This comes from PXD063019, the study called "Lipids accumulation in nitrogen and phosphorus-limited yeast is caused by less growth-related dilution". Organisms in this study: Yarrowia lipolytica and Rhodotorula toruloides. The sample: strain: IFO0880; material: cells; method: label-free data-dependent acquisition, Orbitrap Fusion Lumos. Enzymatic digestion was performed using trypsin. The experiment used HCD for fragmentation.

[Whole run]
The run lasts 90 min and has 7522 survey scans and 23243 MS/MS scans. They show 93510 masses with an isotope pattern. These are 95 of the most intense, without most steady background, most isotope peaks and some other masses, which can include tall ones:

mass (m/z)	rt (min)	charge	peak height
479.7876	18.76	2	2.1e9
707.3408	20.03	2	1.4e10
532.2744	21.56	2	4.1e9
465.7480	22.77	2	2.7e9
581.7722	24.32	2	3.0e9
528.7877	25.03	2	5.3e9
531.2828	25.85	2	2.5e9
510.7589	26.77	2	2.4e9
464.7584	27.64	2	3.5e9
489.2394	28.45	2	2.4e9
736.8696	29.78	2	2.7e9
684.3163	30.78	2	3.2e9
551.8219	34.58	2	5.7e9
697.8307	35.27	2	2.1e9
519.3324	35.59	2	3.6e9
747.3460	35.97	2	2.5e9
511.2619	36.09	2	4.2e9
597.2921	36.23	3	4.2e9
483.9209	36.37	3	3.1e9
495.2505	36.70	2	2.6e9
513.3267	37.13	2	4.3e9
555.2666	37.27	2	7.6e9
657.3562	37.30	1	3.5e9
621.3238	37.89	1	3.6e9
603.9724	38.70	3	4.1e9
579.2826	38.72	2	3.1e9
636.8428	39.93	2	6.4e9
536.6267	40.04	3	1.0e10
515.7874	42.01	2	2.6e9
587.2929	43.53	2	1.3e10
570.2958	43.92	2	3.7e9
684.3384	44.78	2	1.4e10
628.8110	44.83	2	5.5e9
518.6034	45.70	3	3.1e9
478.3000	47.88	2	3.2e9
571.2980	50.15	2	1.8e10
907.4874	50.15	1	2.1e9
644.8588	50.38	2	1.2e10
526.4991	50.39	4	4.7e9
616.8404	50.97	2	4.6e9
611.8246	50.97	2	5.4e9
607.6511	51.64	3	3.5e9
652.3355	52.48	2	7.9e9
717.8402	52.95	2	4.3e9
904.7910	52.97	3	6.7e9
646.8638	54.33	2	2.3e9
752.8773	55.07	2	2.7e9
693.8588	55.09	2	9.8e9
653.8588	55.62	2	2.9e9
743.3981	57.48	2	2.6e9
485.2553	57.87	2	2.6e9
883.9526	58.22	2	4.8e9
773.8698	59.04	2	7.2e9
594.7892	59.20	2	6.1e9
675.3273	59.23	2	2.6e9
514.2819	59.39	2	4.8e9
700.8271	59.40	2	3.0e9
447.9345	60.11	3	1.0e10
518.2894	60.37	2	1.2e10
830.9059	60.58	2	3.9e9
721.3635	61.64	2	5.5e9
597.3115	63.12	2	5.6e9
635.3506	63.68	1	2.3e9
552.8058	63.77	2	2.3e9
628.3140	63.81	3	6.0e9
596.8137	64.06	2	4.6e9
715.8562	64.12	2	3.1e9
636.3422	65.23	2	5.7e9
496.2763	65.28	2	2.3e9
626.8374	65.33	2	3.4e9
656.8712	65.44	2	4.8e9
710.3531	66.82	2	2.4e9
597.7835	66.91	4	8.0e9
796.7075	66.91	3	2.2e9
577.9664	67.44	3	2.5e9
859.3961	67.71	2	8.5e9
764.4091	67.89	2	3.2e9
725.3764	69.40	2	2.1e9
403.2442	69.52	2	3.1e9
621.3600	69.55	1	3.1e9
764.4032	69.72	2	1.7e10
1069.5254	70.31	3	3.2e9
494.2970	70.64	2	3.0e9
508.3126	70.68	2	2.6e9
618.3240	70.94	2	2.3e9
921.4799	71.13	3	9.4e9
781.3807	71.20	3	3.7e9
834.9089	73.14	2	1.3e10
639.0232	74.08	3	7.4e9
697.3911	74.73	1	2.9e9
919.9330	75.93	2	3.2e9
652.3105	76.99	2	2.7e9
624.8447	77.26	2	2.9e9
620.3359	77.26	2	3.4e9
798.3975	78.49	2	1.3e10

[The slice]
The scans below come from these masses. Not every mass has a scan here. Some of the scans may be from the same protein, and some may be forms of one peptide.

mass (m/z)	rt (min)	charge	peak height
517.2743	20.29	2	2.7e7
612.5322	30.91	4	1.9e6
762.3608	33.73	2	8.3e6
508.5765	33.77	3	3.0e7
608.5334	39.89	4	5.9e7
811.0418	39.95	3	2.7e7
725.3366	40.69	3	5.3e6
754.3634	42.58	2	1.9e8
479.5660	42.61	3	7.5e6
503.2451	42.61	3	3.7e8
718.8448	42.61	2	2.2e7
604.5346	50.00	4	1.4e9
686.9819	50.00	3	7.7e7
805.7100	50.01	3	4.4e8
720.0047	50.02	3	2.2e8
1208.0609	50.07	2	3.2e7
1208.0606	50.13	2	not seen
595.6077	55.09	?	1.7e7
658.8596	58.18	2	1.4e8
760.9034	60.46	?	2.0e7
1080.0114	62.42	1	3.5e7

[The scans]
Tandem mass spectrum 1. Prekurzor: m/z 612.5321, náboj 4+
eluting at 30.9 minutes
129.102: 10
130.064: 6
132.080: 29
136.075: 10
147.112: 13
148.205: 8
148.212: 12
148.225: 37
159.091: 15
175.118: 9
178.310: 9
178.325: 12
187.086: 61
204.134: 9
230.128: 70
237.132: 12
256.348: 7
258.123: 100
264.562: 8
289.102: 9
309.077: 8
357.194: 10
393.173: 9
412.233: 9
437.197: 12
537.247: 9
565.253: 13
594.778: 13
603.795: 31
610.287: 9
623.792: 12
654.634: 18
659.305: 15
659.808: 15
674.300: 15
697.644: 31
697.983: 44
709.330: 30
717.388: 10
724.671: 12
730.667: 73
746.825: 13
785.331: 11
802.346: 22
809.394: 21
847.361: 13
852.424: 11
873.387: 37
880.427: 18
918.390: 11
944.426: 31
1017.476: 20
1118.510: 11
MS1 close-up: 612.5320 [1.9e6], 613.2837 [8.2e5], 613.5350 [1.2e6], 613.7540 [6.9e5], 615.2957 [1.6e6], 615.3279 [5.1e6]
Fragment ions: 147.112 is y1+; 204.134 is y2+; 412.233 is y4+; 674.300 is y6+; 802.346 is y7+; 873.387 is y8+; 437.197 is y8++; 944.426 is y9+; 654.634 is y18+++; 697.644 is y19+++; 730.667 is y20+++; 258.123 is b2+; 357.194 is b3+; 129.102 is y1-H2O+; 785.331 is y7-NH3+; 809.394 is y8-CH4SO+; 880.427 is y9-CH4SO+; 230.128 is a2+; 159.091 is immonium W; 697.983 is y19+++ isotope
Shortlist: {"AWVETRPM[Oxidation]SEATQAAQDM[Oxidation]HAGK": "90%"}
Source protein: BY PROTMAP: gi|342320884|gb|EGU12822.1| NADP-dependent alcohol dehydrogenase [Rhodotorula glutinis ATCC 204091] (FGENESH: predicted gene_5.169, A0A0K3CCX8)

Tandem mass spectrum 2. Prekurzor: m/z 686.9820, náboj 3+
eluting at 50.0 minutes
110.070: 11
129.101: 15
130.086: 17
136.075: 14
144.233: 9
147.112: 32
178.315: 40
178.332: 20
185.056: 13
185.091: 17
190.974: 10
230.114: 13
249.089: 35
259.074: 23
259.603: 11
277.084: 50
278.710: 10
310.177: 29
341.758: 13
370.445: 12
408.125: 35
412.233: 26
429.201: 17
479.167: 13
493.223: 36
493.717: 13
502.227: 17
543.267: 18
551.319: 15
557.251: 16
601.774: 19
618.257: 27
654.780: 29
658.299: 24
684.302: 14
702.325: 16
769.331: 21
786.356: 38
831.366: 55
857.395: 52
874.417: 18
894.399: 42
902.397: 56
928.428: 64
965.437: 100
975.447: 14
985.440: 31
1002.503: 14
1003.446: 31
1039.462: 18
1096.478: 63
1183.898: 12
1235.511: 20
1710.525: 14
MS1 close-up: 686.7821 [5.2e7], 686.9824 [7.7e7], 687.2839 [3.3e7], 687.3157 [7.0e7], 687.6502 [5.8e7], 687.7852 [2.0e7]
Fragment ions: 147.112 is y1+; 412.233 is y4+; 543.267 is y5+; 658.299 is y6+; 786.356 is y7+; 857.395 is y8+; 429.201 is y8++; 928.428 is y9+; 965.437 is y18++; 702.325 is b6+; 831.366 is b7+; 902.397 is b8+; 1003.446 is b9+; 502.227 is b9++; 601.774 is b11++; 129.101 is y1-H2O+; 130.086 is y1-NH3+; 769.331 is y7-NH3+; 1039.462 is y10-NH3+; 684.302 is b6-H2O+; 985.440 is b9-H2O+; 493.223 is b9-H2O++; 493.717 is b9-NH3++; 557.251 is b10-H2O++; 230.114 is TQ internal; 110.070 is immonium H
Shortlist: {"ETRPMSEATQAAQDMHAGK": "99%"}
Source protein: BY PROTMAP: gi|342320884|gb|EGU12822.1| NADP-dependent alcohol dehydrogenase [Rhodotorula glutinis ATCC 204091] (FGENESH: predicted gene_5.169, A0A0K3CCX8)

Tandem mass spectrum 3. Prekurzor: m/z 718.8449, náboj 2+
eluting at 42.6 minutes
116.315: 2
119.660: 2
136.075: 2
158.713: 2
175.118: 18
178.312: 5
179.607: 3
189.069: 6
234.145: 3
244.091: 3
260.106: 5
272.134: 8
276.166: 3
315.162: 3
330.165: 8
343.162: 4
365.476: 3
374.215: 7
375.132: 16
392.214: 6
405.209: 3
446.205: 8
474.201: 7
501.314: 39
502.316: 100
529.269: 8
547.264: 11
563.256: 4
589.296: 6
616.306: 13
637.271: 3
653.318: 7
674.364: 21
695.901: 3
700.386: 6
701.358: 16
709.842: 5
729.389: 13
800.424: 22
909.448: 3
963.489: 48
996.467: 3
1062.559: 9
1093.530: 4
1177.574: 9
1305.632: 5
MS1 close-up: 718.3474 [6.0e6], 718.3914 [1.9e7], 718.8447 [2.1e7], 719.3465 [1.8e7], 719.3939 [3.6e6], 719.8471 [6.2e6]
Fragment ions: 234.145 is y2+; 392.214 is y4+; 529.269 is y5+; 616.306 is y6+; 729.389 is y7+; 800.424 is y8+; 963.489 is y9+; 1062.559 is y10+; 1177.574 is y11+; 589.296 is y11++; 1305.632 is y13+; 653.318 is y13++; 189.069 is b2+; 260.106 is b3+; 375.132 is b4+; 474.201 is b5+; 637.271 is b6+; 446.205 is a5+; 709.842 is p-H2O++; 244.091 is GAD internal; 343.162 is GADV internal; 136.075 is immonium Y
Shortlist: {"MGADVYALSHSASK": "99%"}
Source protein: BY PROTMAP: gi|342320884|gb|EGU12822.1| NADP-dependent alcohol dehydrogenase [Rhodotorula glutinis ATCC 204091] (FGENESH: predicted gene_5.169, A0A0K3CCX8)

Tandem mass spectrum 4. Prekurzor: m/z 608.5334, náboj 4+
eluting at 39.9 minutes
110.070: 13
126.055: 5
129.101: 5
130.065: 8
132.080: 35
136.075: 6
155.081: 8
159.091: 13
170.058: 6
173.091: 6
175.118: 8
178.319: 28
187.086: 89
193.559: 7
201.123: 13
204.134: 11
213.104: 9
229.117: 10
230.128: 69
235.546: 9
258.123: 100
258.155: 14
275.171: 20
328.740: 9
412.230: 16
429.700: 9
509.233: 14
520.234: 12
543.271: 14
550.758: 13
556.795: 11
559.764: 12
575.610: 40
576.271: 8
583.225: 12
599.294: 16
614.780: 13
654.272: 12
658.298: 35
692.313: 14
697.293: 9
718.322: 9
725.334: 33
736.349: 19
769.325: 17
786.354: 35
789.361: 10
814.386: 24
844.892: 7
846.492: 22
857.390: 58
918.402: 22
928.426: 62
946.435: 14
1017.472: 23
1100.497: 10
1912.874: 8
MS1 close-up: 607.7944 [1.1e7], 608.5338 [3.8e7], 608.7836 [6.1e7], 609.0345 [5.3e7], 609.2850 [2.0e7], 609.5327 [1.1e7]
Against scan 1, the neutral mass is about 15.99 Da lighter. Recurring here: scan 1's b2+, y2+ and y4+. Moved by the same mass, divided by the ion's charge: that scan's y6+ to 658.298, y7+ to 786.354, y8+ to 857.390, y9+ to 928.426, y19+++ to 692.313.
Fragment ions: 204.134 is y2+; 275.171 is y3+; 412.230 is y4+; 543.271 is y5+; 658.298 is y6+; 786.354 is y7+; 857.390 is y8+; 928.426 is y9+; 692.313 is y19+++; 725.334 is y20+++; 258.123 is b2+; 129.101 is y1-H2O+; 769.325 is y7-NH3+; 520.234 is y10-NH3++; 814.386 is b15-H2O++; 230.128 is a2+; 155.081 is AT-H2O internal; 173.091 is AT internal; 201.123 is VE-CO internal; 229.117 is VE internal; 258.155 is TR internal; 110.070 is immonium H; 159.091 is immonium W
Shortlist: {"AWVETRPM[Oxidation]SEATQAAQDMHAGK": "99%"}
Source protein: BY PROTMAP: gi|342320884|gb|EGU12822.1| NADP-dependent alcohol dehydrogenase [Rhodotorula glutinis ATCC 204091] (FGENESH: predicted gene_5.169, A0A0K3CCX8)

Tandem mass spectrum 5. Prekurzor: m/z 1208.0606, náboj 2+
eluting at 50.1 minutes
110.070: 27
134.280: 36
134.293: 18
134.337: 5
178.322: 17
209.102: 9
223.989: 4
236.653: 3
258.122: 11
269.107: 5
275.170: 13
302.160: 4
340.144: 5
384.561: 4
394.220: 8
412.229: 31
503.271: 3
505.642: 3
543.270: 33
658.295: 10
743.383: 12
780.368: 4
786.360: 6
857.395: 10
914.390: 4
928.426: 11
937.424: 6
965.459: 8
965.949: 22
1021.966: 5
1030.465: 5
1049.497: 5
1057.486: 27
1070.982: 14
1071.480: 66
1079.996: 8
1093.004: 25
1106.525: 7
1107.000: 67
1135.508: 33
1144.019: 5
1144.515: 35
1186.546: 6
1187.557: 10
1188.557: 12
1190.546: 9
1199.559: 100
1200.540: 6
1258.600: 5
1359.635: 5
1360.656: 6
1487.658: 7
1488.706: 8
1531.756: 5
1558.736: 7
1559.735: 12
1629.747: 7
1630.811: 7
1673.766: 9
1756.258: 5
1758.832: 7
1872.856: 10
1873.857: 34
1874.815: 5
Against scan 4, this peptide measures about 16.00 Da lighter. The peaks in common include scan 4's b2+, y3+, y4+, y5+, y6+, y7+, y8+ and y9+.
Fragment ions: 275.170 is y3+; 412.229 is y4+; 543.270 is y5+; 658.295 is y6+; 786.360 is y7+; 857.395 is y8+; 928.426 is y9+; 965.459 is y18++; 258.122 is b2+; 743.383 is b6+; 1187.557 is b10+; 1258.600 is b11+; 1359.635 is b12+; 1558.736 is b14+; 1629.747 is b15+; 1872.856 is b17+; 1070.982 is b19++; 394.220 is y4-H2O+; 1199.559 is p-NH3++; 340.144 is MHA internal; 110.070 is immonium H; 1188.557 is b10+ isotope; 1559.735 is b14+ isotope
Shortlist: {"AWVETRPMSEATQAAQDMHAGK": "99%"}
Source protein: BY PROTMAP: gi|342320884|gb|EGU12822.1| NADP-dependent alcohol dehydrogenase [Rhodotorula glutinis ATCC 204091] (FGENESH: predicted gene_5.169, A0A0K3CCX8)

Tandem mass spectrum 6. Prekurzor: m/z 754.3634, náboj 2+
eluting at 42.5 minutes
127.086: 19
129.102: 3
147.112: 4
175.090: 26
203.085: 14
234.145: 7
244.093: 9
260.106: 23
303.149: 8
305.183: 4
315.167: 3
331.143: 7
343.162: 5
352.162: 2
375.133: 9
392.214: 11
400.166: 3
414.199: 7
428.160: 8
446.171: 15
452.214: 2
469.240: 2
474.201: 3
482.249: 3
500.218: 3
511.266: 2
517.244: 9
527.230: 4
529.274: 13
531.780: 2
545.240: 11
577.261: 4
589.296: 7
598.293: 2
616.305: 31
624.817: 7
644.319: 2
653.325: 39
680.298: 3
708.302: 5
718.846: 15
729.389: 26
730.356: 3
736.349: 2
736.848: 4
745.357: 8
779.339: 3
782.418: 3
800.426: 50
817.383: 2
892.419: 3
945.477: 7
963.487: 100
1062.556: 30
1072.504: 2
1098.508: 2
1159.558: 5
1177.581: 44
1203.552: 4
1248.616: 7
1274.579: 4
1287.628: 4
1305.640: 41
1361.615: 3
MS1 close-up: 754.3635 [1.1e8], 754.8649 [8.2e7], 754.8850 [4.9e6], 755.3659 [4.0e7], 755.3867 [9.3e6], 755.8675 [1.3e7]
Relative to scan 3, this peptide measures about 71.04 Da heavier. The two peak together, so the shorter may have broken off the longer in the ion source. Recurring here: that scan's y7+, y8+, y9+, y10+, y11+, y11++, y13+ and y13++. Moved by the same mass: scan 3's b2+ to 260.106 (b3+ here), b3+ to 331.143 (b4+ here), b4+ to 446.171 (b5+ here), b5+ to 545.240 (b6+ here), b6+ to 708.302 (b7+ here).
Fragment ions: 147.112 is y1+; 234.145 is y2+; 305.183 is y3+; 392.214 is y4+; 529.274 is y5+; 616.305 is y6+; 729.389 is y7+; 800.426 is y8+; 963.487 is y9+; 482.249 is y9++; 1062.556 is y10+; 531.780 is y10++; 1177.581 is y11+; 589.296 is y11++; 1248.616 is y12+; 624.817 is y12++; 1305.640 is y13+; 653.325 is y13++; 718.846 is y14++; 203.085 is b2+; 260.106 is b3+; 331.143 is b4+; 446.171 is b5+; 545.240 is b6+; 708.302 is b7+; 779.339 is b8+; 892.419 is b9+; 1203.552 is b12+; 1274.579 is b13+; 1361.615 is b14+; 129.102 is y1-H2O+; 511.266 is y5-H2O+; 598.293 is y6-H2O+; 782.418 is y8-H2O+; 945.477 is y9-H2O+; 1287.628 is y13-H2O+; 644.319 is y13-H2O++; 428.160 is b5-H2O+; 527.230 is b6-H2O+; 1098.508 is b11-H2O+; 175.090 is a2+; 303.149 is a4+; 517.244 is a6+; 745.357 is p-H2O++; 244.093 is GAD internal; 343.162 is GADV internal; 375.133 is MGAD internal
Shortlist: {"AMGADVYALSHSASK": "99%"}
Source protein: BY PROTMAP: gi|342320884|gb|EGU12822.1| NADP-dependent alcohol dehydrogenase [Rhodotorula glutinis ATCC 204091] (FGENESH: predicted gene_5.169, A0A0K3CCX8)

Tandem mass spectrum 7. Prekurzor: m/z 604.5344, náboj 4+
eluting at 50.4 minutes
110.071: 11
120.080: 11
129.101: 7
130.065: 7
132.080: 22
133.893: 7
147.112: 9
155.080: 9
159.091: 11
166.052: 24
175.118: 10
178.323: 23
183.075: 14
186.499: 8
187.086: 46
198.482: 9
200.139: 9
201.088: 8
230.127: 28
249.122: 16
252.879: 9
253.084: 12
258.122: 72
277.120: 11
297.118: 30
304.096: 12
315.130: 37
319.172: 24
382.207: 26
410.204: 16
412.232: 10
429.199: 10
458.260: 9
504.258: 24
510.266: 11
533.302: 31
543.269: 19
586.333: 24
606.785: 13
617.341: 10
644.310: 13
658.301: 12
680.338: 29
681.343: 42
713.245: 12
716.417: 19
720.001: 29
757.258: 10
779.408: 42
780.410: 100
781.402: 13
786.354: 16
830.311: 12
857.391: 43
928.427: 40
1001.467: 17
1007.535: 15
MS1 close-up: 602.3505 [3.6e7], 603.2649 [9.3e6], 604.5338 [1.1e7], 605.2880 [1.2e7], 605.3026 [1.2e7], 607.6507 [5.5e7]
The same neutral mass as scan 5, in a different charge state and at about the same time. Shared peaks include scan 5's b2+, y4+, y5+, y6+, y7+, y8+ and y9+.
Fragment ions: 147.112 is y1+; 412.232 is y4+; 543.269 is y5+; 658.301 is y6+; 786.354 is y7+; 857.391 is y8+; 429.199 is y8++; 928.427 is y9+; 720.001 is y20+++; 258.122 is b2+; 129.101 is y1-H2O+; 230.127 is a2+; 315.130 is AQD internal; 110.071 is immonium H; 159.091 is immonium W
Shortlist: {"AWVETRPMSEATQAAQDMHAGK": "90%"}
Source protein: BY PROTMAP: gi|342320884|gb|EGU12822.1| NADP-dependent alcohol dehydrogenase [Rhodotorula glutinis ATCC 204091] (FGENESH: predicted gene_5.169, A0A0K3CCX8)

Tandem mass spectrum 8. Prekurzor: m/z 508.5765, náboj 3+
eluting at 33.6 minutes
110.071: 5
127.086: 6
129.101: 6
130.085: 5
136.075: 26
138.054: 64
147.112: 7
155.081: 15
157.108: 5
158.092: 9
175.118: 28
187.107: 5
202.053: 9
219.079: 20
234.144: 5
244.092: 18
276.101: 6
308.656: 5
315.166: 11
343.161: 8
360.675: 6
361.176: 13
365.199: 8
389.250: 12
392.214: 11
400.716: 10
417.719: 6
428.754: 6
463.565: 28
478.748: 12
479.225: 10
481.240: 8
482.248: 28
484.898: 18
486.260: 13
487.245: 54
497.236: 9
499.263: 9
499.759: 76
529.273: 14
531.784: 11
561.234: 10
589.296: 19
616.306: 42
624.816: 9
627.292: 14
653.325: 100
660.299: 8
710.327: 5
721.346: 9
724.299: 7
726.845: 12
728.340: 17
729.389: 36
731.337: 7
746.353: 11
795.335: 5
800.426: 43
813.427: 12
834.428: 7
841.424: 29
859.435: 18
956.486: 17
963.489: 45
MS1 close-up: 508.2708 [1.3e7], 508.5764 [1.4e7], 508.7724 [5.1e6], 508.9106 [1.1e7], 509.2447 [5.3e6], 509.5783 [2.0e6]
Against scan 6, the neutral mass is about 16.00 Da heavier. Recurring here: scan 6's y7+, y8+, y9+, y9++, y10++, y11++, y12++ and y13++. Shifted by that mass: scan 6's b2+ to 219.079, b3+ to 276.101, b6+ to 561.234, b7+ to 724.299, b8+ to 795.335.
Fragment ions: 147.112 is y1+; 234.144 is y2+; 392.214 is y4+; 529.273 is y5+; 616.306 is y6+; 308.656 is y6++; 729.389 is y7+; 365.199 is y7++; 800.426 is y8+; 400.716 is y8++; 963.489 is y9+; 482.248 is y9++; 531.784 is y10++; 589.296 is y11++; 624.816 is y12++; 653.325 is y13++; 726.845 is y14++; 484.898 is y14+++; 219.079 is b2+; 276.101 is b3+; 561.234 is b6+; 724.299 is b7+; 795.335 is b8+; 129.101 is y1-H2O+; 130.085 is y1-NH3+; 155.081 is b2-CH4SO+; 497.236 is b6-CH4SO+; 660.299 is b7-CH4SO+; 731.337 is b8-CH4SO+; 487.245 is p-CH4SO+++; 244.092 is GAD internal; 343.161 is GADV internal; 110.071 is immonium H; 136.075 is immonium Y
Shortlist: {"AM[Oxidation]GADVYALSHSASK": "99%"}
Source protein: BY PROTMAP: gi|342320884|gb|EGU12822.1| NADP-dependent alcohol dehydrogenase [Rhodotorula glutinis ATCC 204091] (FGENESH: predicted gene_5.169, A0A0K3CCX8)

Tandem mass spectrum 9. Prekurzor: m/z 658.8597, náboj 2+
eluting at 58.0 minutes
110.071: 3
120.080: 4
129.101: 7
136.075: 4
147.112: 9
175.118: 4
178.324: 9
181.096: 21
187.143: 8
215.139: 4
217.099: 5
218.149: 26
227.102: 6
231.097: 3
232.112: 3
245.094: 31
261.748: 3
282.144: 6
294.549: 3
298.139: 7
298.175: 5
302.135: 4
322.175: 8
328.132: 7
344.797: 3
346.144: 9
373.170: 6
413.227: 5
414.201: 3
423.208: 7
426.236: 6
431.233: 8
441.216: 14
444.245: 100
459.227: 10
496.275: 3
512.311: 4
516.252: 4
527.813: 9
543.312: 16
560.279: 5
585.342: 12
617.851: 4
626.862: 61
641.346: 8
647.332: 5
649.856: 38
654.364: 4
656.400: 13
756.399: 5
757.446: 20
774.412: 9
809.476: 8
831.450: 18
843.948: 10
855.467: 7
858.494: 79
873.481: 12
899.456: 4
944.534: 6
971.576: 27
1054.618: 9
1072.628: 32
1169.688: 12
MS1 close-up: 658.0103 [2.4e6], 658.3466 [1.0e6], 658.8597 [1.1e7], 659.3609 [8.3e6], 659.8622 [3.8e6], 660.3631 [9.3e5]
Fragment ions: 147.112 is y1+; 218.149 is y2+; 444.245 is y4+; 543.312 is y5+; 656.400 is y6+; 757.446 is y7+; 858.494 is y8+; 971.576 is y9+; 1072.628 is y10+; 1169.688 is y11+; 585.342 is y11++; 245.094 is b2+; 346.144 is b3+; 459.227 is b4+; 560.279 is b5+; 774.412 is b7+; 873.481 is b8+; 129.101 is y1-H2O+; 426.236 is y4-H2O+; 1054.618 is y10-H2O+; 527.813 is y10-H2O++; 181.096 is b2-CH4SO+; 282.144 is b3-CH4SO+; 328.132 is b3-H2O+; 441.216 is b4-H2O+; 496.275 is b5-CH4SO+; 756.399 is b7-H2O+; 809.476 is b8-CH4SO+; 855.467 is b8-H2O+; 217.099 is a2+; 431.233 is a4+; 626.862 is p-CH4SO++; 649.856 is p-H2O++; 187.143 is TI-CO internal; 215.139 is TI internal; 227.102 is PE internal; 298.139 is PEA internal
Shortlist: {"M[Oxidation]PTITTLVPEAK": "99%"}
Source protein: BY PROTMAP: gi|342320884|gb|EGU12822.1| NADP-dependent alcohol dehydrogenase [Rhodotorula glutinis ATCC 204091] (FGENESH: predicted gene_5.169, A0A0K3CCX8)

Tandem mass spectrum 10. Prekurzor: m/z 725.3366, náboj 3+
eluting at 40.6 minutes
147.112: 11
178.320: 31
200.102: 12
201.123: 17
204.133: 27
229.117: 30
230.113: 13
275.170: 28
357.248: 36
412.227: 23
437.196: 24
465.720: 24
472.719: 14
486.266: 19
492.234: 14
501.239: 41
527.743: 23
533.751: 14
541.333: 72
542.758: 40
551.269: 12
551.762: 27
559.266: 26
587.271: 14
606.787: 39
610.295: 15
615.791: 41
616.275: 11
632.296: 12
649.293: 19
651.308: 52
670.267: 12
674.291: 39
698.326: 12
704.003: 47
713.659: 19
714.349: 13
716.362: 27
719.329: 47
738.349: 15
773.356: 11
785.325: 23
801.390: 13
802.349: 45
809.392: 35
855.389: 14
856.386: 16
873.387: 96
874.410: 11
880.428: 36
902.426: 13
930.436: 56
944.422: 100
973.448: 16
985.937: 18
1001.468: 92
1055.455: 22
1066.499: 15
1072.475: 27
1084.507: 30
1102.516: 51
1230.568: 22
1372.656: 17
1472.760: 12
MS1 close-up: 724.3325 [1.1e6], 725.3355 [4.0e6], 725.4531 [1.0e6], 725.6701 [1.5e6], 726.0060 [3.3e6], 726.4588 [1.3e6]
Relative to scan 4, the neutral mass is about 257.12 Da lighter. The peaks in common include scan 4's y2+, y3+ and y4+.
Fragment ions: 147.112 is y1+; 204.133 is y2+; 275.170 is y3+; 412.227 is y4+; 559.266 is y5+; 674.291 is y6+; 802.349 is y7+; 873.387 is y8+; 437.196 is y8++; 944.422 is y9+; 472.719 is y9++; 1072.475 is y10+; 587.271 is y11++; 973.448 is y18++; 649.293 is y18+++; 229.117 is b2+; 486.266 is b4+; 801.390 is b7+; 930.436 is b8+; 465.720 is b8++; 1001.468 is b9+; 501.239 is b9++; 1102.516 is b10+; 551.762 is b10++; 1230.568 is b11+; 615.791 is b11++; 651.308 is b12++; 1372.656 is b13+; 985.937 is b18++; 610.295 is y6-CH4SO+; 738.349 is y7-CH4SO+; 785.325 is y7-NH3+; 809.392 is y8-CH4SO+; 880.428 is y9-CH4SO+; 1055.455 is y10-NH3+; 527.743 is y10-H2O++; 492.234 is b9-H2O++; 1084.507 is b10-H2O+; 542.758 is b10-H2O++; 606.787 is b11-H2O++; 201.123 is a2+; 704.003 is p-CH4SO+++; 719.329 is p-H2O+++; 200.102 is QA internal; 230.113 is TQ internal
Shortlist: {"VETRPMSEATQAAQDM[Oxidation]HAGK": "95%"}
Source protein: BY PROTMAP: gi|342320884|gb|EGU12822.1| NADP-dependent alcohol dehydrogenase [Rhodotorula glutinis ATCC 204091] (FGENESH: predicted gene_5.169, A0A0K3CCX8)

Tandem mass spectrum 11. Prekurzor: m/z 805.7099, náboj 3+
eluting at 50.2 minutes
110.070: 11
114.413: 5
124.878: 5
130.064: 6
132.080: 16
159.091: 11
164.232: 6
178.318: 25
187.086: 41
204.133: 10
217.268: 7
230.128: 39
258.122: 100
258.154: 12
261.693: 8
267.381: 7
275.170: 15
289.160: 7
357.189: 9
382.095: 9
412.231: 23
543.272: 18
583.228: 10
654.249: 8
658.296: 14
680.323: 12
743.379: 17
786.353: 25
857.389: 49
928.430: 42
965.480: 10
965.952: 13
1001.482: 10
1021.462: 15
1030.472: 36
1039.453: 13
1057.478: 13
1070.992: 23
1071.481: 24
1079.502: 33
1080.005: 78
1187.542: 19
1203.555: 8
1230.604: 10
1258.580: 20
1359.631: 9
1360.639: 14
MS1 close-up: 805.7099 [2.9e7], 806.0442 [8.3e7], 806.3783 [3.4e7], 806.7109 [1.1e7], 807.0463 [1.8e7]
The same neutral mass as scan 7, in a different charge state and at about the same time. Shared peaks include that scan's b2+, y4+, y5+, y6+, y7+, y8+ and y9+.
Fragment ions: 204.133 is y2+; 275.170 is y3+; 412.231 is y4+; 543.272 is y5+; 658.296 is y6+; 786.353 is y7+; 857.389 is y8+; 928.430 is y9+; 1079.502 is y20++; 258.122 is b2+; 357.189 is b3+; 743.379 is b6+; 1187.542 is b10+; 1258.580 is b11+; 1359.631 is b12+; 680.323 is b12++; 1070.992 is b19++; 1039.453 is y10-NH3+; 1021.462 is y19-NH3++; 230.128 is a2+; 258.154 is TR internal; 110.070 is immonium H; 159.091 is immonium W; 1080.005 is y20++ isotope; 1360.639 is b12+ isotope
Shortlist: {"AWVETRPMSEATQAAQDMHAGK": "99%"}
Source protein: BY PROTMAP: gi|342320884|gb|EGU12822.1| NADP-dependent alcohol dehydrogenase [Rhodotorula glutinis ATCC 204091] (FGENESH: predicted gene_5.169, A0A0K3CCX8)

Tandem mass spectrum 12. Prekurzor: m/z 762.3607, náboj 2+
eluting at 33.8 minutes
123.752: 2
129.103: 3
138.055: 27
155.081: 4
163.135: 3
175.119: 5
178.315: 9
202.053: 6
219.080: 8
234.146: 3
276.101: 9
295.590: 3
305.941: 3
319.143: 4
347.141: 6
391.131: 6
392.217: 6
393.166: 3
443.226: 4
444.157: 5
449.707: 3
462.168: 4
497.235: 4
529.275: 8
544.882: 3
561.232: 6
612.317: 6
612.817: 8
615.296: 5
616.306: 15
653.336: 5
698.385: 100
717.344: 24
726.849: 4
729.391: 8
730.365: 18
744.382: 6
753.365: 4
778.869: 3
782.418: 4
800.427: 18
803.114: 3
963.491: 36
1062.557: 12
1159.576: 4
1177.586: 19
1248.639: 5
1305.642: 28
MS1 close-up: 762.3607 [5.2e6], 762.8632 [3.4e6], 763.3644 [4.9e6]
The same neutral mass as scan 8, at another charge and at about the same time. Recurring here: scan 8's y4+, y5+, y6+, y7+, y8+, y9+, y13++ and y14++.
Fragment ions: 234.146 is y2+; 392.217 is y4+; 529.275 is y5+; 616.306 is y6+; 729.391 is y7+; 800.427 is y8+; 963.491 is y9+; 1062.557 is y10+; 1177.586 is y11+; 1248.639 is y12+; 1305.642 is y13+; 653.336 is y13++; 726.849 is y14++; 219.080 is b2+; 276.101 is b3+; 347.141 is b4+; 462.168 is b5+; 561.232 is b6+; 129.103 is y1-H2O+; 782.418 is y8-H2O+; 1159.576 is y11-H2O+; 155.081 is b2-CH4SO+; 444.157 is b5-H2O+; 497.235 is b6-CH4SO+; 319.143 is a4+; 730.365 is p-CH4SO++; 753.365 is p-H2O++; 391.131 is M[Oxidation]GAD internal
Shortlist: {"AM[Oxidation]GADVYALSHSASK": "99%"}
Source protein: BY PROTMAP: gi|342320884|gb|EGU12822.1| NADP-dependent alcohol dehydrogenase [Rhodotorula glutinis ATCC 204091] (FGENESH: predicted gene_5.169, A0A0K3CCX8)

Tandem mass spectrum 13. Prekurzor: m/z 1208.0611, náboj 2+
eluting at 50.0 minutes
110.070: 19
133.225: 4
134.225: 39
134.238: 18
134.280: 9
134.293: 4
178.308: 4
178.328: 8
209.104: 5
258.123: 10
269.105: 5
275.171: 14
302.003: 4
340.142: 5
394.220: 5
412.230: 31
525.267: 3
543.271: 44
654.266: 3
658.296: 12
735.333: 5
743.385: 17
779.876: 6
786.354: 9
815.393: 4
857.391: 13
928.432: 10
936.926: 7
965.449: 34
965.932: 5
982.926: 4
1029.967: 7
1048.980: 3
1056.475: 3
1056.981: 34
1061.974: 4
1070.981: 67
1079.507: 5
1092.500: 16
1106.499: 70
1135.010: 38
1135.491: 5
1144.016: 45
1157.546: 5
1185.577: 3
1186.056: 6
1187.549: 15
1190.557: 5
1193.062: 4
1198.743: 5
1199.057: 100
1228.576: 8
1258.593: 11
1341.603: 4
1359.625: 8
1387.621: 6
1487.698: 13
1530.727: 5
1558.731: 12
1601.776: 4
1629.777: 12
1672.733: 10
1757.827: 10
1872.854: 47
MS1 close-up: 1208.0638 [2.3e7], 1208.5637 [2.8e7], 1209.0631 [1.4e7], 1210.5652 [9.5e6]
Same neutral mass as scan 11, at another charge and at about the same time. Shared peaks include scan 11's y3+, y4+, y5+, y6+, y7+, y8+, y9+ and y20++.
Fragment ions: 275.171 is y3+; 412.230 is y4+; 543.271 is y5+; 658.296 is y6+; 786.354 is y7+; 857.391 is y8+; 928.432 is y9+; 1056.475 is y10+; 1157.546 is y11+; 1228.576 is y12+; 1672.733 is y16+; 965.449 is y18++; 1029.967 is y19++; 1079.507 is y20++; 258.123 is b2+; 743.385 is b6+; 1187.549 is b10+; 1258.593 is b11+; 1359.625 is b12+; 1487.698 is b13+; 1558.731 is b14+; 779.876 is b14++; 1629.777 is b15+; 815.393 is b15++; 1757.827 is b16+; 1872.854 is b17+; 936.926 is b17++; 1070.981 is b19++; 1106.499 is b20++; 1135.010 is b21++; 394.220 is y4-H2O+; 735.333 is b13-H2O++; 1061.974 is b19-H2O++; 1530.727 is a14+; 1601.776 is a15+; 1199.057 is p-H2O++; 209.104 is HA internal; 269.105 is MH internal; 340.142 is MHA internal; 110.070 is immonium H
Shortlist: {"AWVETRPMSEATQAAQDMHAGK": "99%"}
Source protein: BY PROTMAP: gi|342320884|gb|EGU12822.1| NADP-dependent alcohol dehydrogenase [Rhodotorula glutinis ATCC 204091] (FGENESH: predicted gene_5.169, A0A0K3CCX8)

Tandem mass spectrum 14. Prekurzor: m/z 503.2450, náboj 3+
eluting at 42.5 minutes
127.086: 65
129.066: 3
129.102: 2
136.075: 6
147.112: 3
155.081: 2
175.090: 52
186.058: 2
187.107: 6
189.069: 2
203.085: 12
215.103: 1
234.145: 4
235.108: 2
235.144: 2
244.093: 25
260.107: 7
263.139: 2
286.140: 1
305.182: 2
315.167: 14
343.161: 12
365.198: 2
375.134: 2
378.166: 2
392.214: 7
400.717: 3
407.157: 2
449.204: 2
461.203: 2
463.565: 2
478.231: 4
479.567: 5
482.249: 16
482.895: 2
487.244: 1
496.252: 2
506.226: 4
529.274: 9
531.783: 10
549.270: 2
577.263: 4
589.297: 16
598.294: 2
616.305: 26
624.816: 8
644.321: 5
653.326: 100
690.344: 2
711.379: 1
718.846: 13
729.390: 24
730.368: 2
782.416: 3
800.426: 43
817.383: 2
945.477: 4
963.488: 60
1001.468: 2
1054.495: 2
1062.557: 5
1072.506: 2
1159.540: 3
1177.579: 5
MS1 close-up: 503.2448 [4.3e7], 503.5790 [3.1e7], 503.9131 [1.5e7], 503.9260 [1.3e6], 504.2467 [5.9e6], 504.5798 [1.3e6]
The same neutral mass as scan 6, in a different charge state and at about the same time. Recurring here: scan 6's y9++, y10+, y10++, y11+, y11++, y12++, y13++ and y14++.
Fragment ions: 147.112 is y1+; 234.145 is y2+; 305.182 is y3+; 392.214 is y4+; 529.274 is y5+; 616.305 is y6+; 729.390 is y7+; 365.198 is y7++; 800.426 is y8+; 400.717 is y8++; 963.488 is y9+; 482.249 is y9++; 1062.557 is y10+; 531.783 is y10++; 1177.579 is y11+; 589.297 is y11++; 624.816 is y12++; 653.326 is y13++; 718.846 is y14++; 479.567 is y14+++; 203.085 is b2+; 260.107 is b3+; 129.102 is y1-H2O+; 598.294 is y6-H2O+; 711.379 is y7-H2O+; 782.416 is y8-H2O+; 945.477 is y9-H2O+; 644.321 is y13-H2O++; 175.090 is a2+; 129.066 is GA internal; 187.107 is DV-CO internal; 189.069 is MG internal; 215.103 is DV internal; 235.108 is YA internal; 235.144 is VY-CO internal; 244.093 is GAD internal; 263.139 is VY internal; 286.140 is ADV internal; 343.161 is GADV internal; 375.134 is MGAD internal; 378.166 is DVY internal; 449.204 is ADVY internal; 136.075 is immonium Y
Shortlist: {"AMGADVYALSHSASK": "99%"}
Source protein: BY PROTMAP: gi|342320884|gb|EGU12822.1| NADP-dependent alcohol dehydrogenase [Rhodotorula glutinis ATCC 204091] (FGENESH: predicted gene_5.169, A0A0K3CCX8)

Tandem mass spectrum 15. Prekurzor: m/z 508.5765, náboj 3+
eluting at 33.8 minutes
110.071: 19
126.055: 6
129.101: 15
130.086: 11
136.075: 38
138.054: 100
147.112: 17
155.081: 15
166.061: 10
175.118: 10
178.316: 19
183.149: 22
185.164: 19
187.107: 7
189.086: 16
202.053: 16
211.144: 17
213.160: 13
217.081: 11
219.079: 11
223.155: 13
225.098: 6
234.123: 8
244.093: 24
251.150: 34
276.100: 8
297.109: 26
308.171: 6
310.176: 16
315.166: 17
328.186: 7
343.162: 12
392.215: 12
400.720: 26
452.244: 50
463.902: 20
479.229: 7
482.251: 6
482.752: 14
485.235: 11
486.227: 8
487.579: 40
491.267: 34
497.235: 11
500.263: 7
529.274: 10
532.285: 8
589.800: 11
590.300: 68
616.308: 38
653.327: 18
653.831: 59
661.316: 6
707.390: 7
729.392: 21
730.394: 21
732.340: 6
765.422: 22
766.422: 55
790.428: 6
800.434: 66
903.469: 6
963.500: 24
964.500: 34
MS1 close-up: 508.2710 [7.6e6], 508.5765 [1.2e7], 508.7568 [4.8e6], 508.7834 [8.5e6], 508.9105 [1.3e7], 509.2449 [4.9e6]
Same precursor as scan 8 and at about the same time. The peaks in common include that scan's y5+, y6+, y7+, y8+, y8++, y9+, y9++ and y13++.
Fragment ions: 147.112 is y1+; 392.215 is y4+; 529.274 is y5+; 616.308 is y6+; 729.392 is y7+; 800.434 is y8+; 400.720 is y8++; 963.500 is y9+; 482.251 is y9++; 653.327 is y13++; 219.079 is b2+; 276.100 is b3+; 129.101 is y1-H2O+; 130.086 is y1-NH3+; 155.081 is b2-CH4SO+; 497.235 is b6-CH4SO+; 244.093 is GAD internal; 343.162 is GADV internal; 110.071 is immonium H; 136.075 is immonium Y
Shortlist: {"AM[Oxidation]GADVYALSHSASK": "99%"}
Source protein: BY PROTMAP: gi|342320884|gb|EGU12822.1| NADP-dependent alcohol dehydrogenase [Rhodotorula glutinis ATCC 204091] (FGENESH: predicted gene_5.169, A0A0K3CCX8)

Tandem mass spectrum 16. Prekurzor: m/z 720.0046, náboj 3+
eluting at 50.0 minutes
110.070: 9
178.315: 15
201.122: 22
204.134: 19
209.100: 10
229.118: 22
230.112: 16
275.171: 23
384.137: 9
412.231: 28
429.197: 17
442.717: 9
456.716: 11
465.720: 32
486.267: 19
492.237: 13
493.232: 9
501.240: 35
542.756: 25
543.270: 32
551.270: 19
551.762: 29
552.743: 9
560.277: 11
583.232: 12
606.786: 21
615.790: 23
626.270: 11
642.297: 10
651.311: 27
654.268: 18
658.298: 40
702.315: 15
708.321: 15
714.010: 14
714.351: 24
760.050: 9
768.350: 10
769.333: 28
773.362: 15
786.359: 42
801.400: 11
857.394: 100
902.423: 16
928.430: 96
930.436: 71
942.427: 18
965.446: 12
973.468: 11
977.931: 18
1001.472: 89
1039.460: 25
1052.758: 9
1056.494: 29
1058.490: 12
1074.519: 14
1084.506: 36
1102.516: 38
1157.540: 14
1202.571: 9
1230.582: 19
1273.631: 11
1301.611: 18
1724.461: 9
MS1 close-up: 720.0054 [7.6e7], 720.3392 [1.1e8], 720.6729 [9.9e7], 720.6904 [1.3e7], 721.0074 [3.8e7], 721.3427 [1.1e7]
Compared with scan 10, the neutral mass is about 16.00 Da lighter. Recurring here: scan 10's b10+, b10++, b11+, b11++, b12++, y2+, y3+ and y4+. Moved by the same mass, divided by the ion's charge: scan 10's b18++ to 977.931, y5+ to 543.270, y6+ to 658.298, y7+ to 786.359, y8+ to 857.394.
Fragment ions: 204.134 is y2+; 275.171 is y3+; 412.231 is y4+; 543.270 is y5+; 658.298 is y6+; 786.359 is y7+; 857.394 is y8+; 429.197 is y8++; 928.430 is y9+; 1056.494 is y10+; 1157.540 is y11+; 965.446 is y18++; 229.118 is b2+; 486.267 is b4+; 714.351 is b6+; 801.400 is b7+; 930.436 is b8+; 465.720 is b8++; 1001.472 is b9+; 501.240 is b9++; 1102.516 is b10+; 551.762 is b10++; 1230.582 is b11+; 615.790 is b11++; 1301.611 is b12+; 651.311 is b12++; 942.427 is b17++; 977.931 is b18++; 768.350 is y7-H2O+; 769.333 is y7-NH3+; 1039.460 is y10-NH3+; 456.716 is b8-H2O++; 492.237 is b9-H2O++; 1084.506 is b10-H2O+; 542.756 is b10-H2O++; 606.786 is b11-H2O++; 642.297 is b12-H2O++; 201.122 is a2+; 1074.519 is a10+; 714.010 is p-H2O+++; 230.112 is TQ internal; 384.137 is DMH internal; 110.070 is immonium H
Shortlist: {"VETRPMSEATQAAQDMHAGK": "99%"}
Source protein: BY PROTMAP: gi|342320884|gb|EGU12822.1| NADP-dependent alcohol dehydrogenase [Rhodotorula glutinis ATCC 204091] (FGENESH: predicted gene_5.169, A0A0K3CCX8)

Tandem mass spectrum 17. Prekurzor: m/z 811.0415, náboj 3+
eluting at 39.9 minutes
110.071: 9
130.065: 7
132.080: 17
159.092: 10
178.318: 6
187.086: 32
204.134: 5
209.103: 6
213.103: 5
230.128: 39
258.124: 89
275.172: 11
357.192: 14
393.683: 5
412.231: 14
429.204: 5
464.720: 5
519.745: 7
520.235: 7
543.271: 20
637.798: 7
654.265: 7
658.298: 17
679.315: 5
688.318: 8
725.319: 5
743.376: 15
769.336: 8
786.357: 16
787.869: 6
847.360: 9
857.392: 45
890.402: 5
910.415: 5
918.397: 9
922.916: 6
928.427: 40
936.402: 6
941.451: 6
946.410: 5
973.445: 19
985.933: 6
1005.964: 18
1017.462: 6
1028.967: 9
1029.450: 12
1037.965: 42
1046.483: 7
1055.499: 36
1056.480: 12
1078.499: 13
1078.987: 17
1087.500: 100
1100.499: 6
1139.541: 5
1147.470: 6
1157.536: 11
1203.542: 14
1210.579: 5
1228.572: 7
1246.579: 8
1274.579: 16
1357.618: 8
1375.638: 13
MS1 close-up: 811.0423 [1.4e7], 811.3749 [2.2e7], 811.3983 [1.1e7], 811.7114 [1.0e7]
Same neutral mass as scan 4, in a different charge state and at about the same time. The peaks in common include that scan's y2+, y3+, y4+, y5+, y6+, y7+, y8+ and y9+.
Fragment ions: 204.134 is y2+; 275.172 is y3+; 412.231 is y4+; 543.271 is y5+; 658.298 is y6+; 786.357 is y7+; 393.683 is y7++; 857.392 is y8+; 429.204 is y8++; 928.427 is y9+; 464.720 is y9++; 1056.480 is y10+; 1157.536 is y11+; 1228.572 is y12+; 1357.618 is y13+; 679.315 is y13++; 922.916 is y17++; 973.445 is y18++; 1037.965 is y19++; 1087.500 is y20++; 258.124 is b2+; 357.192 is b3+; 743.376 is b6+; 1203.542 is b10+; 1274.579 is b11+; 637.798 is b11++; 1375.638 is b12+; 688.318 is b12++; 787.869 is b14++; 1078.987 is b19++; 769.336 is y7-NH3+; 910.415 is y9-H2O+; 519.745 is y10-H2O++; 520.235 is y10-NH3++; 941.451 is y18-CH4SO++; 1005.964 is y19-CH4SO++; 1028.967 is y19-H2O++; 1029.450 is y19-NH3++; 1055.499 is y20-CH4SO++; 1078.499 is y20-H2O++; 1139.541 is b10-CH4SO+; 1210.579 is b11-CH4SO+; 230.128 is a2+; 209.103 is HA internal; 110.071 is immonium H; 159.092 is immonium W
Shortlist: {"AWVETRPM[Oxidation]SEATQAAQDMHAGK": "99%"}
Source protein: BY PROTMAP: gi|342320884|gb|EGU12822.1| NADP-dependent alcohol dehydrogenase [Rhodotorula glutinis ATCC 204091] (FGENESH: predicted gene_5.169, A0A0K3CCX8)

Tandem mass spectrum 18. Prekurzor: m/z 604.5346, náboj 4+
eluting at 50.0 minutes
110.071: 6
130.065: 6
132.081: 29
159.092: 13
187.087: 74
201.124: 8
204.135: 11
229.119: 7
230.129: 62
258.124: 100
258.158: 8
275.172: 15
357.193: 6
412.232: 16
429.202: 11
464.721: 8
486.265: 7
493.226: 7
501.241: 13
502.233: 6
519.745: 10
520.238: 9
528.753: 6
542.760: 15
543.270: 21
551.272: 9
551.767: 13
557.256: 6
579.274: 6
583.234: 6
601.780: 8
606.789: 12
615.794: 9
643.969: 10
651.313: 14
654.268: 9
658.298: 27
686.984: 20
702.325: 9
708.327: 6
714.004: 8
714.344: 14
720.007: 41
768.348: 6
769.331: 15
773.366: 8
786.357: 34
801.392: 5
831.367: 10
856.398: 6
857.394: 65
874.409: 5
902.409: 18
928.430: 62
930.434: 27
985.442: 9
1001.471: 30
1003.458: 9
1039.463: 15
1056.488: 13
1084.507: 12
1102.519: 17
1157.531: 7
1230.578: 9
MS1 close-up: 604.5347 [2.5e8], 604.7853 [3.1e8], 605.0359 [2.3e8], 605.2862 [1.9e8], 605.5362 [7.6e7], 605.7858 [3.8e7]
The same precursor as scan 7 and at about the same time. The peaks in common include scan 7's y4+, y5+, y6+, y7+, y8+, y8++, y9+ and y20+++.
Fragment ions: 204.135 is y2+; 275.172 is y3+; 412.232 is y4+; 543.270 is y5+; 658.298 is y6+; 786.357 is y7+; 857.394 is y8+; 429.202 is y8++; 928.430 is y9+; 464.721 is y9++; 1056.488 is y10+; 528.753 is y10++; 1157.531 is y11+; 579.274 is y11++; 643.969 is y18+++; 686.984 is y19+++; 720.007 is y20+++; 258.124 is b2+; 357.193 is b3+; 768.348 is y7-H2O+; 769.331 is y7-NH3+; 1039.463 is y10-NH3+; 519.745 is y10-H2O++; 520.238 is y10-NH3++; 230.129 is a2+; 201.124 is VE-CO internal; 229.119 is VE internal; 258.158 is TR internal; 486.265 is VETR internal; 110.071 is immonium H; 159.092 is immonium W
Shortlist: {"AWVETRPMSEATQAAQDMHAGK": "99%"}
Source protein: BY PROTMAP: gi|342320884|gb|EGU12822.1| NADP-dependent alcohol dehydrogenase [Rhodotorula glutinis ATCC 204091] (FGENESH: predicted gene_5.169, A0A0K3CCX8)

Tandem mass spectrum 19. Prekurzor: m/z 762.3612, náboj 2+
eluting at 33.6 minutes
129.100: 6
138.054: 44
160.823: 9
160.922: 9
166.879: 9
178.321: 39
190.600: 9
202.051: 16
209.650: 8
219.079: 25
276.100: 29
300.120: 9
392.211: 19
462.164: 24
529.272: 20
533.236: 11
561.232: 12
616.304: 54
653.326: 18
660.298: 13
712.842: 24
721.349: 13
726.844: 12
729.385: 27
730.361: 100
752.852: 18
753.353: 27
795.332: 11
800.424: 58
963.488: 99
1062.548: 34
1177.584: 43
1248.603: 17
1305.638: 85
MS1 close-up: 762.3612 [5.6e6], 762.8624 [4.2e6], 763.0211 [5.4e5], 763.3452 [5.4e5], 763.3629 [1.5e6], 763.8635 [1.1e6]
Same neutral mass as scan 8, in a different charge state and at about the same time. Shared peaks include that scan's y4+, y5+, y6+, y7+, y8+, y9+, y13++ and y14++.
Fragment ions: 392.211 is y4+; 529.272 is y5+; 616.304 is y6+; 729.385 is y7+; 800.424 is y8+; 963.488 is y9+; 1062.548 is y10+; 1177.584 is y11+; 1248.603 is y12+; 1305.638 is y13+; 653.326 is y13++; 726.844 is y14++; 219.079 is b2+; 276.100 is b3+; 462.164 is b5+; 561.232 is b6+; 795.332 is b8+; 129.100 is y1-H2O+; 660.298 is b7-CH4SO+; 533.236 is a6+; 730.361 is p-CH4SO++; 753.353 is p-H2O++
Shortlist: {"AM[Oxidation]GADVYALSHSASK": "99%"}
Source protein: BY PROTMAP: gi|342320884|gb|EGU12822.1| NADP-dependent alcohol dehydrogenase [Rhodotorula glutinis ATCC 204091] (FGENESH: predicted gene_5.169, A0A0K3CCX8)

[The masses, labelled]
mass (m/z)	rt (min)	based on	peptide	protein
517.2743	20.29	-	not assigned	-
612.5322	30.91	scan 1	AWVETRPM[Oxidation]SEATQAAQDM[Oxidation]HAGK	BY PROTMAP: gi|342320884|gb|EGU12822.1| NADP-dependent alcohol dehydrogenase [Rhodotorula glutinis ATCC 204091] (A0A0K3CCX8)
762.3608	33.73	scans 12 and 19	AM[Oxidation]GADVYALSHSASK	BY PROTMAP: gi|342320884|gb|EGU12822.1| NADP-dependent alcohol dehydrogenase [Rhodotorula glutinis ATCC 204091] (A0A0K3CCX8)
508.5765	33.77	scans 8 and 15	AM[Oxidation]GADVYALSHSASK	BY PROTMAP: gi|342320884|gb|EGU12822.1| NADP-dependent alcohol dehydrogenase [Rhodotorula glutinis ATCC 204091] (A0A0K3CCX8)
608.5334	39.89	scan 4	AWVETRPM[Oxidation]SEATQAAQDMHAGK	BY PROTMAP: gi|342320884|gb|EGU12822.1| NADP-dependent alcohol dehydrogenase [Rhodotorula glutinis ATCC 204091] (A0A0K3CCX8)
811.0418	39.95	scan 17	AWVETRPM[Oxidation]SEATQAAQDMHAGK	BY PROTMAP: gi|342320884|gb|EGU12822.1| NADP-dependent alcohol dehydrogenase [Rhodotorula glutinis ATCC 204091] (A0A0K3CCX8)
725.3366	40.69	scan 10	VETRPMSEATQAAQDM[Oxidation]HAGK	BY PROTMAP: gi|342320884|gb|EGU12822.1| NADP-dependent alcohol dehydrogenase [Rhodotorula glutinis ATCC 204091] (A0A0K3CCX8)
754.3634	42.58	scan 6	AMGADVYALSHSASK	BY PROTMAP: gi|342320884|gb|EGU12822.1| NADP-dependent alcohol dehydrogenase [Rhodotorula glutinis ATCC 204091] (A0A0K3CCX8)
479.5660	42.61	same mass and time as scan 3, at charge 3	MGADVYALSHSASK	BY PROTMAP: gi|342320884|gb|EGU12822.1| NADP-dependent alcohol dehydrogenase [Rhodotorula glutinis ATCC 204091] (A0A0K3CCX8)
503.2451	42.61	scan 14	AMGADVYALSHSASK	BY PROTMAP: gi|342320884|gb|EGU12822.1| NADP-dependent alcohol dehydrogenase [Rhodotorula glutinis ATCC 204091] (A0A0K3CCX8)
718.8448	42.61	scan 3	MGADVYALSHSASK	BY PROTMAP: gi|342320884|gb|EGU12822.1| NADP-dependent alcohol dehydrogenase [Rhodotorula glutinis ATCC 204091] (A0A0K3CCX8)
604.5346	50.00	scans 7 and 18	AWVETRPMSEATQAAQDMHAGK	BY PROTMAP: gi|342320884|gb|EGU12822.1| NADP-dependent alcohol dehydrogenase [Rhodotorula glutinis ATCC 204091] (A0A0K3CCX8)
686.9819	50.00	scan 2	ETRPMSEATQAAQDMHAGK	BY PROTMAP: gi|342320884|gb|EGU12822.1| NADP-dependent alcohol dehydrogenase [Rhodotorula glutinis ATCC 204091] (A0A0K3CCX8)
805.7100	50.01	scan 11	AWVETRPMSEATQAAQDMHAGK	BY PROTMAP: gi|342320884|gb|EGU12822.1| NADP-dependent alcohol dehydrogenase [Rhodotorula glutinis ATCC 204091] (A0A0K3CCX8)
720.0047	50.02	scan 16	VETRPMSEATQAAQDMHAGK	BY PROTMAP: gi|342320884|gb|EGU12822.1| NADP-dependent alcohol dehydrogenase [Rhodotorula glutinis ATCC 204091] (A0A0K3CCX8)
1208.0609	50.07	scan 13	AWVETRPMSEATQAAQDMHAGK	BY PROTMAP: gi|342320884|gb|EGU12822.1| NADP-dependent alcohol dehydrogenase [Rhodotorula glutinis ATCC 204091] (A0A0K3CCX8)
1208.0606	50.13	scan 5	AWVETRPMSEATQAAQDMHAGK	BY PROTMAP: gi|342320884|gb|EGU12822.1| NADP-dependent alcohol dehydrogenase [Rhodotorula glutinis ATCC 204091] (A0A0K3CCX8)
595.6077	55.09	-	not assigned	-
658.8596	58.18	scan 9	M[Oxidation]PTITTLVPEAK	BY PROTMAP: gi|342320884|gb|EGU12822.1| NADP-dependent alcohol dehydrogenase [Rhodotorula glutinis ATCC 204091] (A0A0K3CCX8)
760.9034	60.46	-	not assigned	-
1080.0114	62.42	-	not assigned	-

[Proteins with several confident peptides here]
- Scans 1, 2, 3, 4, 5, 6, 7, 8, 9, 10, 11, 12, 13, 14, 15, 16, 17, 18 and 19: 6 peptides of BY PROTMAP: gi|342320884|gb|EGU12822.1| NADP-dependent alcohol dehydrogenase [Rhodotorula glutinis ATCC 204091] (FGENESH: predicted gene_5.169, A0A0K3CCX8). These scans cover residues 134-145, 414-428 and 560-581 of its 590 residues.